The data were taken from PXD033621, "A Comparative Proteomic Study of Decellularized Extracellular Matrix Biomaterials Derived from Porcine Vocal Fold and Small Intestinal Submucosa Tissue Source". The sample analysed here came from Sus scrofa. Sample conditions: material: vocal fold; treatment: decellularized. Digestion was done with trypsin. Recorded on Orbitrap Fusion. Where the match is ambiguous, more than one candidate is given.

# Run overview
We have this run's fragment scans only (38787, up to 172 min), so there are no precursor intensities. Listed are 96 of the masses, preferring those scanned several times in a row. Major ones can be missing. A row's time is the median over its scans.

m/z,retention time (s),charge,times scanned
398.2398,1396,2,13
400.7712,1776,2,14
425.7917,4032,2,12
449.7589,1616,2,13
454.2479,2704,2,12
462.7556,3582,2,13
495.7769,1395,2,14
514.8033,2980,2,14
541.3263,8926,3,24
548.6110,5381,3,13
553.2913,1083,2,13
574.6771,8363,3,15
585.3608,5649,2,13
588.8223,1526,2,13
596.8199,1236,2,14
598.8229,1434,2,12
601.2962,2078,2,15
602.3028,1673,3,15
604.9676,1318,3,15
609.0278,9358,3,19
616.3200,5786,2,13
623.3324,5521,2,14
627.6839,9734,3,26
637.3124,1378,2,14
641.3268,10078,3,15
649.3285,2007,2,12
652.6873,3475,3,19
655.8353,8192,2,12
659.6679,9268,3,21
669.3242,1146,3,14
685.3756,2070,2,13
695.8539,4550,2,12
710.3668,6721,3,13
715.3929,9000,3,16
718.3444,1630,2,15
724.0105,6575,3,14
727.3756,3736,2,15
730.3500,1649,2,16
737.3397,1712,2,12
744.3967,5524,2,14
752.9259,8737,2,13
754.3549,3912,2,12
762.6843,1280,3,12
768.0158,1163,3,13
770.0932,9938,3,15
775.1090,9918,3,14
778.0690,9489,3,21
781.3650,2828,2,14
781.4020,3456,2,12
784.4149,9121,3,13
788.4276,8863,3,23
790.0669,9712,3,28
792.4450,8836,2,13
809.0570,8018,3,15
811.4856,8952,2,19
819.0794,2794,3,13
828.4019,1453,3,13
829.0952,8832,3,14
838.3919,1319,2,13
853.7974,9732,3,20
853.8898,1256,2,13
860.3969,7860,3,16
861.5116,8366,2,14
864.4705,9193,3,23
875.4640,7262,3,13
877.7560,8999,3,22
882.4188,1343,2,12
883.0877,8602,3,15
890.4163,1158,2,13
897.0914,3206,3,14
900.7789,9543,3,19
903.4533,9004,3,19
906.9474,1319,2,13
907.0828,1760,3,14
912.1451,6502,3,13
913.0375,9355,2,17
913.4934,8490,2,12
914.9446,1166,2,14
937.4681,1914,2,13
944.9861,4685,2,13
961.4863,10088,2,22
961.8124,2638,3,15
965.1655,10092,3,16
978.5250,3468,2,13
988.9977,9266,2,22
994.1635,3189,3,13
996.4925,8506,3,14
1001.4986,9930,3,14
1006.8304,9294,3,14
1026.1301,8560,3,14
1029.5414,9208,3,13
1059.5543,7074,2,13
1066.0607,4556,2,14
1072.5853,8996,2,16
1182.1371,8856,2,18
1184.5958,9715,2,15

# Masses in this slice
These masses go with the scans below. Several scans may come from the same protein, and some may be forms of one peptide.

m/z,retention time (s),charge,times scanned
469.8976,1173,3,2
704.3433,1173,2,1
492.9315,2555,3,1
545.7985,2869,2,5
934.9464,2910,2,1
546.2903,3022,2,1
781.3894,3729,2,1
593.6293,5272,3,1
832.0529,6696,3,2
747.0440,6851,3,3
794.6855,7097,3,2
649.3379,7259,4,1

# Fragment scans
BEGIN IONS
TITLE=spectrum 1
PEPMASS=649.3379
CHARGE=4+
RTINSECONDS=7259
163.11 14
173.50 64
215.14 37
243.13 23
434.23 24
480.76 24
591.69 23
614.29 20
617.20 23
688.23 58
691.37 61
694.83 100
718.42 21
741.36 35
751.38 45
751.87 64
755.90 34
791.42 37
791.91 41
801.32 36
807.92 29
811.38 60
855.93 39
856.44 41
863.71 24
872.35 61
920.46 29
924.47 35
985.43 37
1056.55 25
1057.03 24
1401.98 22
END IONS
Call: LELQSALEEAEASLEHEEGKILR - high, 90%
From: Myosin-7 (MYH7, P79293)
Assigned peaks:
a_2 215.14
b_2 243.13
y_12^2 691.37
y_13^2 755.90
y_14^2 791.42
y_15^2 855.93
y_16^2 920.46

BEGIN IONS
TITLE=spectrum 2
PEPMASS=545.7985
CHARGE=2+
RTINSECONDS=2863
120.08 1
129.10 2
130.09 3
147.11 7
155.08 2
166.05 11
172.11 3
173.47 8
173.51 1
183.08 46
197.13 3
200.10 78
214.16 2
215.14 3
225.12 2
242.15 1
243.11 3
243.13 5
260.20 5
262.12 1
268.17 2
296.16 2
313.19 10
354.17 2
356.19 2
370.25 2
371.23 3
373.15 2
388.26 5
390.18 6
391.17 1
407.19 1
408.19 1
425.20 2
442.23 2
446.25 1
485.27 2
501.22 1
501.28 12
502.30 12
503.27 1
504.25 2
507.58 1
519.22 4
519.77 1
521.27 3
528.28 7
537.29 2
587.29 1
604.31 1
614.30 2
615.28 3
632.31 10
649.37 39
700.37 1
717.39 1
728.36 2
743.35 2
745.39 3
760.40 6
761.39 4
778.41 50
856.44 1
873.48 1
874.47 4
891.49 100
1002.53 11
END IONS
Call: AQLEFNQIK - very high, 99%
From: Myosin-7 (MYH7, P79293)
Assigned peaks:
imm F 120.08
y_1-H2O 129.10
y_1-NH3 130.09
y_1 147.11
a_2 172.11
b_2-NH3 183.08
b_2 200.10
int(QL-CO) 214.16
int(LE-CO) 215.14
int(LE-H2O) 225.12
int(QL) 242.15
int(NQ) 243.11
int(LE) 243.13
y_2 260.20
int(FN) 262.12
b_3-NH3 296.16
b_3 313.19
int(NQI) 356.19
y_3-H2O 370.25
y_3-NH3 371.23
y_3 388.26
int(FNQ) 390.18
b_4-NH3 425.20
b_4 442.23
y_7^2 446.25
y_4-NH3 485.27
y_8-H2O^2 501.28
y_4 502.30
int(EFNQ) 519.22
precursor-NH3^2 537.29
y_5 649.37
y_6-H2O 760.40
y_6-NH3 761.39
y_6 778.41
y_7-H2O 873.48
y_7-NH3 874.47
y_7 891.49
y_8-NH3 1002.53

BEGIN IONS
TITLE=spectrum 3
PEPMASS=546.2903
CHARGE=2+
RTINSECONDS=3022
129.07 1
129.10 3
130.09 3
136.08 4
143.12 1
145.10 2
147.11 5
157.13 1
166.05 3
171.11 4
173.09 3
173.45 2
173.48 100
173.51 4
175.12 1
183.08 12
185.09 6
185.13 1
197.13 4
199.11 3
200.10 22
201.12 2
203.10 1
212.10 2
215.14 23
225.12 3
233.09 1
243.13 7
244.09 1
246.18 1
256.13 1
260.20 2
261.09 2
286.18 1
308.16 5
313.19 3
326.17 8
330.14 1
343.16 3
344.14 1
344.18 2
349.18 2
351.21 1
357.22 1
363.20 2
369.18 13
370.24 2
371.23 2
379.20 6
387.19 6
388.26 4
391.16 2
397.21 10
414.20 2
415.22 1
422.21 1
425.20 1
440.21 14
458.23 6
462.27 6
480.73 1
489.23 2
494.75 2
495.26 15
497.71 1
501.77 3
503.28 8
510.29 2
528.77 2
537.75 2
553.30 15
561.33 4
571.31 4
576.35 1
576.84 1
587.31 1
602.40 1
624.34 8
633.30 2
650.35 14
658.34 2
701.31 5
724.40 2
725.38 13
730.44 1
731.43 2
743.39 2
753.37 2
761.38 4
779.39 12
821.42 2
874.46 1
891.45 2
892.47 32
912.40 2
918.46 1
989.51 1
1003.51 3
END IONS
Against scan 2, the neutral mass is about 0.98 Da heavier. Shared peaks include that scan's b_2, b_3, y_1, y_2 and y_3. Shifted by that mass: scan 2's y_4 to 503.28, y_5 to 650.35, y_6 to 779.39, y_7 to 892.47.
Call: AQLEFN[Deamidated]QIK - very high, 99%
From: Myosin-7 (MYH7, P79293)
Assigned peaks:
y_1-H2O 129.10
y_1-NH3 130.09
y_1 147.11
b_2-NH3 183.08
b_2 200.10
y_2 260.20
b_3 313.19
y_3-H2O 370.24
y_3-NH3 371.23
y_3 388.26
int(FN[Deamidated]Q) 391.16
b_4-NH3 425.20
y_8-H2O^2 501.77
y_4 503.28
y_5 650.35
y_6-H2O 761.38
y_6 779.39
y_7-H2O 874.46
y_7 892.47
y_8-NH3 1003.51

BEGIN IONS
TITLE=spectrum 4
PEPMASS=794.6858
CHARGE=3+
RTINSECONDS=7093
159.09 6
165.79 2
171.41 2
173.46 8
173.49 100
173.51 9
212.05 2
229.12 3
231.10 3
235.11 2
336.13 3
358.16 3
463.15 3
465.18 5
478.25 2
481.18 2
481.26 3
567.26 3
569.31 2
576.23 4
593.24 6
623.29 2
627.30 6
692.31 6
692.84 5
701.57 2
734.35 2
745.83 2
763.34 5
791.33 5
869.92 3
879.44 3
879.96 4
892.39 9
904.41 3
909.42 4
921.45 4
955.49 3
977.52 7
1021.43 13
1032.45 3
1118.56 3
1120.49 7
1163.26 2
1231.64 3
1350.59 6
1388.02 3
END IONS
Call: M[Oxidation]EADLSQLQTEVEEAVQEC[Carboxymethyl]R - very high, 99%
From: Myosin-7 (MYH7, P79293)
Assigned peaks:
y_2 336.13
int(EVE) 358.16
b_4 463.15
y_3 465.18
b_5 576.23
y_4 593.24
y_5 692.31
y_6 763.34
b_7 791.33
y_7 892.39
b_8 904.41
y_8 1021.43
y_9 1120.49
y_11 1350.59

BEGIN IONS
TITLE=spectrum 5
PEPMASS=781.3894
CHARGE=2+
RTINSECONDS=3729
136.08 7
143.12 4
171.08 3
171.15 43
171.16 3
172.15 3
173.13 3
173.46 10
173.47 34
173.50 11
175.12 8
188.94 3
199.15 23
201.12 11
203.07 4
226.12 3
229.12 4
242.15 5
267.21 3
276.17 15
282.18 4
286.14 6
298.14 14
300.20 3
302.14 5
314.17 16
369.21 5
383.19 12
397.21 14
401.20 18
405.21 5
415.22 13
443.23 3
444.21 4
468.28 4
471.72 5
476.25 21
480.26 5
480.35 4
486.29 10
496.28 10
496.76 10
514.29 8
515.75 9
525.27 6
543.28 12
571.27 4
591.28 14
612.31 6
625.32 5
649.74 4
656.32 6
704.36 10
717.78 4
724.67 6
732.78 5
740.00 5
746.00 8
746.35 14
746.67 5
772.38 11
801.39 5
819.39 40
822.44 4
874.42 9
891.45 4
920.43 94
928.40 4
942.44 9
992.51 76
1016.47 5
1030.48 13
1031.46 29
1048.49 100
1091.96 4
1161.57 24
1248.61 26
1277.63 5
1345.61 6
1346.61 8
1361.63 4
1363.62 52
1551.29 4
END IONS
Call: VVDSLQTS[Formyl]LDAETR - high, 90%
From: Myosin-7 (MYH7, P79293)
Assigned peaks:
a_2 171.15
int(SL-CO) 173.13
y_1 175.12
b_2 199.15
int(SL) 201.12
int(DS) 203.07
int(S[Formyl]L) 229.12
int(LQ) 242.15
y_2 276.17
int(VDS) 302.14
b_3 314.17
b_4-H2O 383.19
b_4 401.20
y_3 405.21
int(VDSL) 415.22
int(DSLQ) 444.21
y_4 476.25
a_5 486.29
b_5-H2O 496.28
b_5 514.29
y_9-H2O^2 515.75
y_5 591.28
b_6-NH3 625.32
y_6 704.36
precursor-H2O^2 772.38
y_7 819.39
y_8 920.43
y_9-H2O 1030.48
y_9-NH3 1031.46
y_9 1048.49
y_10 1161.57
y_11 1248.61
y_12-H2O 1345.61
y_12-NH3 1346.61
y_12 1363.62

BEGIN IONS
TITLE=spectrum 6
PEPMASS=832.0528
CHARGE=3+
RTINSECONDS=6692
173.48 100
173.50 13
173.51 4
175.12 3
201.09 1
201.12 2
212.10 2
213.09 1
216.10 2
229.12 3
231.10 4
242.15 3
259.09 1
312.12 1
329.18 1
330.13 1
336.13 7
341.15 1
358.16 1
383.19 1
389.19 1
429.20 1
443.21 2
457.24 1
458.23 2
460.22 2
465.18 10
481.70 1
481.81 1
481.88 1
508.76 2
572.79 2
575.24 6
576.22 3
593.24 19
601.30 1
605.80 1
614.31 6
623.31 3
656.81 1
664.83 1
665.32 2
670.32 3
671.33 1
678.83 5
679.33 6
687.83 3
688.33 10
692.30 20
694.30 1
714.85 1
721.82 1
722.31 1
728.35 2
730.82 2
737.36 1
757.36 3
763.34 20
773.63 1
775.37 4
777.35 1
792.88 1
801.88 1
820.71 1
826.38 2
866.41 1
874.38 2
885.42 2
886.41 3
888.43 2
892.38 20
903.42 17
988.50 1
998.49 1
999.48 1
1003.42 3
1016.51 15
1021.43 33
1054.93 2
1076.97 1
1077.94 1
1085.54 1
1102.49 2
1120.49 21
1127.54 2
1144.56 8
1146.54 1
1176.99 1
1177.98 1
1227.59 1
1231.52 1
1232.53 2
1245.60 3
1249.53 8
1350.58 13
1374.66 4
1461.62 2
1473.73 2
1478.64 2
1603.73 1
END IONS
Compared with scan 4, this peptide measures about 112.10 Da heavier. Recurring here: scan 4's y_3, y_4, y_5, y_6, y_7, y_8, y_9 and y_11. Shifted by that mass: that scan's b_5 to 688.33 (b_6 here), b_7 to 903.42 (b_8 here), b_8 to 1016.51 (b_9 here).
Call: KMEADLSQLQTEVEEAVQEC[Carboxymethyl]R - very high, 99%
From: Myosin-7 (MYH7, P79293)
Assigned peaks:
y_1 175.12
int(EA) 201.09
int(LS) 201.12
int(TE-H2O) 213.09
int(SQ) 216.10
int(DL) 229.12
int(TE) 231.10
int(QL) 242.15
int(EE) 259.09
int(EEA-H2O) 312.12
int(LSQ) 329.18
int(EEA) 330.13
y_2 336.13
int(EVE) 358.16
b_3 389.19
int(EADL) 429.20
b_8-H2O^2 443.21
int(SQLQ) 457.24
int(QTEV) 458.23
b_4 460.22
y_3 465.18
b_9^2 508.76
b_10^2 572.79
y_4-NH3 576.22
y_4 593.24
b_11-H2O^2 614.31
b_11^2 623.31
b_6-H2O 670.32
b_12-H2O^2 678.83
b_12-NH3^2 679.33
b_12^2 687.83
b_6 688.33
y_5 692.30
b_13-H2O^2 728.35
y_12-H2O^2 730.82
b_13^2 737.36
b_7-H2O 757.36
y_6 763.34
b_7 775.37
b_14-H2O^2 792.88
precursor-NH3^3 826.38
b_15^2 866.41
y_7-H2O 874.38
b_8-H2O 885.42
y_7 892.38
b_8 903.42
b_9-H2O 998.49
b_9-NH3 999.48
y_8-H2O 1003.42
b_9 1016.51
y_8 1021.43
y_9-H2O 1102.49
y_9 1120.49
b_10-NH3 1127.54
b_10 1144.56
b_11-H2O 1227.59
y_10-H2O 1231.52
y_10-H2O iso1 1232.53
b_11 1245.60
y_10 1249.53
y_11 1350.58
b_12 1374.66
y_12-NH3 1461.62
b_13 1473.73
y_12 1478.64

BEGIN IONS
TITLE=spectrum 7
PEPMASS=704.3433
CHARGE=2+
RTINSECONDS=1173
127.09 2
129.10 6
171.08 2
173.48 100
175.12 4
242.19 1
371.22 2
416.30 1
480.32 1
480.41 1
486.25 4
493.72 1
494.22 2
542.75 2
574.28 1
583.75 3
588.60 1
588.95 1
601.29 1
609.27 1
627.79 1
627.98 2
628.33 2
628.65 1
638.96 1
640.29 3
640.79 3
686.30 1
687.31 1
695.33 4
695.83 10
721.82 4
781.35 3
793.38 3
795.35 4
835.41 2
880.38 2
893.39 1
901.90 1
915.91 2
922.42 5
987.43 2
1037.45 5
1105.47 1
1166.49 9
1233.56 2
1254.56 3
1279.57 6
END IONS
Call: KLEDEC[Carboxymethyl]SELKR - very high, 99%
From: Myosin-7 (MYH7, P79293)
Assigned peaks:
y_1 175.12
b_2 242.19
b_3 371.22
y_3 416.30
b_4 486.25
y_9^2 583.75
y_10^2 640.29
y_10^2 iso1 640.79
precursor-H2O^2 695.33
precursor-NH3^2 695.83
y_6 793.38
y_7 922.42
y_8 1037.45
b_9 1105.47
y_9 1166.49
b_10 1233.56
y_10 1279.57

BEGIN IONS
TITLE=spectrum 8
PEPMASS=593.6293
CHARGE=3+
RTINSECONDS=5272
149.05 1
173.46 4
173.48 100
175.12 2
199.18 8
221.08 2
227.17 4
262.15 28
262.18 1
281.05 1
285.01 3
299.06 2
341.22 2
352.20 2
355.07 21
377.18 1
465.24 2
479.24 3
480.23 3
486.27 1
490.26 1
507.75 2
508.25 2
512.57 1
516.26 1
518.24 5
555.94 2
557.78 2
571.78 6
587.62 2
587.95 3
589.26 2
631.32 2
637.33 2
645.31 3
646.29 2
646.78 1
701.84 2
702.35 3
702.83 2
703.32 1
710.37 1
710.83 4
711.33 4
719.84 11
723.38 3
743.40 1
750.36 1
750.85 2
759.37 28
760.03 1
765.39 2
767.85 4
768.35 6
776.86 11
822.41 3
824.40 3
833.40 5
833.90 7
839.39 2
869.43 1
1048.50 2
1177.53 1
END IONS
Call: ILNPAAIPEGQFIDSR with a calcium ion in place of two protons (+37.947 Da) (unlocalised) - high, 90%
From: Myosin-7 (MYH7, P79293)
Assigned peaks:
y_1 175.12
a_2 199.18
b_2 227.17
y_2 262.15
b_3 341.22
y_3 377.18
y_13^3 480.23
y_4 490.26
y_14^3 518.24
y_15^3 555.94
precursor-H2O^3 587.62
precursor-NH3^3 587.95
y_5 637.33
y_13-H2O^2 710.83
y_13-NH3^2 711.33
y_13^2 719.84
y_6 765.39
y_14-H2O^2 767.85
y_14-NH3^2 768.35
y_14^2 776.86
y_7 822.41
y_15-H2O^2 824.40
y_15^2 833.40
y_15^2 iso1 833.90

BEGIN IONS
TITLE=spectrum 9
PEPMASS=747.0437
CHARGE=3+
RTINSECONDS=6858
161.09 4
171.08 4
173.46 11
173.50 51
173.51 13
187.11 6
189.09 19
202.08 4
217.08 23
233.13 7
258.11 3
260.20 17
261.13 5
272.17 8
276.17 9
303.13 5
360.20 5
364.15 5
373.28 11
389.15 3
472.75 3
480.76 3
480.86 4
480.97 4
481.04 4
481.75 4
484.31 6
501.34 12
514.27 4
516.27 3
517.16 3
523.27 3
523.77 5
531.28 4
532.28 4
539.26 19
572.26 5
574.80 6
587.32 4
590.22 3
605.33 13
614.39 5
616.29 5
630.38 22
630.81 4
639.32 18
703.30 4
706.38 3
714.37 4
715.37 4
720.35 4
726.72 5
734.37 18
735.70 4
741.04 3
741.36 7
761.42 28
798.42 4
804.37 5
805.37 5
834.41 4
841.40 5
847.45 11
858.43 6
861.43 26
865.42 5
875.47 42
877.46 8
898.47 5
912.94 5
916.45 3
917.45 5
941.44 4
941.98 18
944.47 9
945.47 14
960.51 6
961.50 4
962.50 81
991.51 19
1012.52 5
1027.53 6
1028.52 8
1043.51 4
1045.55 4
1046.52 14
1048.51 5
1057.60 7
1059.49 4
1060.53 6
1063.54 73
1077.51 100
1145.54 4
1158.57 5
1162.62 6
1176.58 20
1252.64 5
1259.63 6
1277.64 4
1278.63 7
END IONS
Call: SEFKLELDDVTSNMEQIIK - very high, 99%
From: Myosin-7 (MYH7, P79293)
Assigned peaks:
a_2 189.09
int(SN) 202.08
b_2 217.08
int(EQ) 258.11
y_2 260.20
int(FK) 276.17
int(TSN) 303.13
b_3 364.15
y_3 373.28
int(MEQ) 389.15
b_8-H2O^2 472.75
b_8^2 481.75
y_4-NH3 484.31
y_4 501.34
y_9-H2O^2 523.27
y_9-NH3^2 523.77
y_9^2 532.28
b_9^2 539.26
b_5-H2O 587.32
b_5 605.33
y_5 630.38
b_11^2 639.32
a_6 706.38
b_6 734.37
precursor-H2O^3 741.04
precursor-NH3^3 741.36
y_6 761.42
b_14^2 805.37
b_7 847.45
y_7 875.47
b_8-H2O 944.47
y_9-NH3 1046.52
b_9-H2O 1059.49
y_9 1063.54
b_9 1077.51
b_10-H2O 1158.57
y_10 1162.62
b_10 1176.58
b_11 1277.64
b_11 iso1 1278.63

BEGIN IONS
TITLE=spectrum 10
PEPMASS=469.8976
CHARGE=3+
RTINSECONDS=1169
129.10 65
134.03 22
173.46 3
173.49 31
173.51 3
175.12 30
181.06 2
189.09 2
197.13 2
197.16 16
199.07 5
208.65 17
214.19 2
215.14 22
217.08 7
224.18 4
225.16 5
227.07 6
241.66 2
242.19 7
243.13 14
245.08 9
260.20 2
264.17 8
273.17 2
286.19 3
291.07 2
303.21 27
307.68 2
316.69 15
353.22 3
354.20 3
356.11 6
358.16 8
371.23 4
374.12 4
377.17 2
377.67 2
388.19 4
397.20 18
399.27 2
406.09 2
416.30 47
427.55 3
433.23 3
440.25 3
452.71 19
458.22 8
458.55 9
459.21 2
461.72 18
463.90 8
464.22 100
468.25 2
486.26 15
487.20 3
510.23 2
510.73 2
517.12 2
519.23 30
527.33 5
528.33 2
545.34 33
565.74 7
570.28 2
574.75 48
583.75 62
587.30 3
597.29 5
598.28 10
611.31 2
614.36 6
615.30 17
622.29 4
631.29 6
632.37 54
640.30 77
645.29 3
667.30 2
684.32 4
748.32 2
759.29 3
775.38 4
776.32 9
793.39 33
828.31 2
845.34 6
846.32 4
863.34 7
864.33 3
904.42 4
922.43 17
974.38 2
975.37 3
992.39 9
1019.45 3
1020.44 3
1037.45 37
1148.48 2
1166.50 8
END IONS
The same neutral mass as scan 7, at another charge and at about the same time. Recurring here: scan 7's y_1, y_3, y_6, y_7, y_8, y_9, y_9^2 and y_10^2.
Call: KLEDEC[Carboxymethyl]SELKR - very high, 99%
From: Myosin-7 (MYH7, P79293)
Assigned peaks:
y_1 175.12
int(SE-CO) 189.09
int(SE-H2O) 199.07
y_3^2 208.65
a_2 214.19
int(LE-CO) 215.14
int(SE) 217.08
b_2-H2O 224.18
b_2-NH3 225.16
int(ED-H2O) 227.07
b_2 242.19
int(LE) 243.13
int(ED) 245.08
y_4-H2O^2 264.17
y_4^2 273.17
y_2-NH3 286.19
int(EC[Carboxymethyl]) 291.07
y_2 303.21
y_5-H2O^2 307.68
y_5^2 316.69
b_3-H2O 353.22
b_3-NH3 354.20
int(EDE-H2O) 356.11
int(LED) 358.16
b_3 371.23
int(EDE) 374.12
y_6-H2O^2 388.19
y_6^2 397.20
y_3-NH3 399.27
int(DEC[Carboxymethyl]) 406.09
y_3 416.30
y_7-H2O^2 452.71
y_7^2 461.72
precursor-H2O^3 463.90
precursor-NH3^3 464.22
b_4-H2O 468.25
b_4 486.26
int(LEDE) 487.20
y_8-H2O^2 510.23
y_8^2 519.23
y_4-H2O 527.33
y_4 545.34
y_9-H2O^2 574.75
y_9^2 583.75
a_5 587.30
b_5-H2O 597.29
b_5-NH3 598.28
y_5-H2O 614.36
b_5 615.30
y_10-H2O^2 631.29
y_5 632.37
y_10^2 640.30
a_6 748.32
b_6-NH3 759.29
y_6-H2O 775.38
b_6 776.32
y_6 793.39
b_7-H2O 845.34
b_7-NH3 846.32
b_7 863.34
y_7-H2O 904.42
y_7 922.43
b_8-H2O 974.38
b_8-NH3 975.37
b_8 992.39
y_8-H2O 1019.45
y_8-NH3 1020.44
y_8 1037.45
y_9-H2O 1148.48
y_9 1166.50

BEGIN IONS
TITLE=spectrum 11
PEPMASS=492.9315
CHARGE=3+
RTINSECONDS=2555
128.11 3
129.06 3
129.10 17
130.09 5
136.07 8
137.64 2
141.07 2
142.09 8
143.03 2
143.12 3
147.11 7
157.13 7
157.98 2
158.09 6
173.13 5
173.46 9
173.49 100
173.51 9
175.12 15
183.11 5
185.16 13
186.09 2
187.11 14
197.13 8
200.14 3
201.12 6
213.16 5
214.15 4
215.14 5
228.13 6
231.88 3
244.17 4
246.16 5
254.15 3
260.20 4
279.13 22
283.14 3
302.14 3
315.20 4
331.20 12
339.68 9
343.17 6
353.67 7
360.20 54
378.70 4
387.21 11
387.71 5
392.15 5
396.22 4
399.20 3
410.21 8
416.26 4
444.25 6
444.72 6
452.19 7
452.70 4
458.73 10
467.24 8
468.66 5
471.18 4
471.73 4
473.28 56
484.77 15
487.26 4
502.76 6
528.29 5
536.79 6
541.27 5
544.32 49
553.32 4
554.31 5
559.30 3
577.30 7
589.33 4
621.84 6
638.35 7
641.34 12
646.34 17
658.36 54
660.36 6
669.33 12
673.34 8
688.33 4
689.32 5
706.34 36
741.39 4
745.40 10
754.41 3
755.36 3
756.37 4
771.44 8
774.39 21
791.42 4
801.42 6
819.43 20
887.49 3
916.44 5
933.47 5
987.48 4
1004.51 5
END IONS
Call: K[Carboxymethyl]KDFELNALNAR - low, 40% or KK[Carboxymethyl]DFELNALNAR - very low, 35%
The fragments leave the site open.
From: Myosin-7 (MYH7, P79293), if the peptide is right
Assigned peaks, assuming the first:
y_1-NH3 158.09
y_1 175.12
int(NA) 186.09
int(LN-CO) 200.14
int(LN) 228.13
y_2 246.16
b_2 315.20
y_3-NH3 343.17
b_5^2 353.67
y_3 360.20
int(DFE) 392.15
b_6^2 410.21
b_7-NH3^2 458.73
b_7^2 467.24
y_4 473.28
precursor-NH3^3 487.26
b_8^2 502.76
y_5 544.32
b_9^2 559.30
b_4 577.30
y_6-NH3 641.34
y_6 658.36
b_5-H2O 688.33
b_5 706.34
y_7 771.44
b_6-H2O 801.42
b_6 819.43
b_7-NH3 916.44
b_7 933.47
b_8-NH3 987.48
b_8 1004.51

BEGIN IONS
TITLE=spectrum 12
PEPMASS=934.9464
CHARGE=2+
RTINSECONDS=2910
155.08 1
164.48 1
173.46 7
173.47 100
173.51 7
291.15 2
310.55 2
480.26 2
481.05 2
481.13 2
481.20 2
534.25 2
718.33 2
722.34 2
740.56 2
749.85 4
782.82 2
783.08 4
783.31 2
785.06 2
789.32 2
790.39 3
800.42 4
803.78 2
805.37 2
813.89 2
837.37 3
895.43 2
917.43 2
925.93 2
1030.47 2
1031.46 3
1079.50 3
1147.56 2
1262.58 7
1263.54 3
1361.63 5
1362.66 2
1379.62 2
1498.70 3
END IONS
Call: LEQHVDDLEGSLEQEK - high, 90%
From: Myosin-7 (MYH7, P79293)
Assigned peaks:
b_6 722.34
y_13^2 749.85
y_7 790.39
y_14-NH3^2 805.37
y_14^2 813.89
b_7 837.37
precursor-H2O^2 925.93
b_9 1079.50
y_10 1147.56
y_11 1262.58
y_12 1361.63
y_13 1498.70

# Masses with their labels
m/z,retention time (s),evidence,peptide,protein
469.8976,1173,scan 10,KLEDEC[Carboxymethyl]SELKR,MYH7
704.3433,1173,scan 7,KLEDEC[Carboxymethyl]SELKR,MYH7
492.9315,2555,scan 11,K[Carboxymethyl]KDFELNALNAR (only a guess),"MYH7, if the peptide is right"
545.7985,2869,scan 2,AQLEFNQIK,MYH7
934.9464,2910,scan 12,LEQHVDDLEGSLEQEK,MYH7
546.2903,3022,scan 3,AQLEFN[Deamidated]QIK,MYH7
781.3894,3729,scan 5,VVDSLQTS[Formyl]LDAETR,MYH7
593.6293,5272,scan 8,"ILNPAAIPEGQFIDSR plus a calcium ion in place of two protons (+37.947 Da), site not determined",MYH7
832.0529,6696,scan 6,KMEADLSQLQTEVEEAVQEC[Carboxymethyl]R,MYH7
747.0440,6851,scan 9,SEFKLELDDVTSNMEQIIK,MYH7
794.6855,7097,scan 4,M[Oxidation]EADLSQLQTEVEEAVQEC[Carboxymethyl]R,MYH7
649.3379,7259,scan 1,LELQSALEEAEASLEHEEGKILR,MYH7

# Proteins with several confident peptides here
- Scans 1, 2, 3, 4, 5, 6, 7, 8, 9, 10 and 12: 9 peptides of Myosin-7 (MYH7, P79293). These scans cover residues 724-739, 942-952, 1027-1042, 1222-1240, 1538-1569, 1593-1606 and 1729-1749 of its 1935 residues. Scan 11 may belong here too.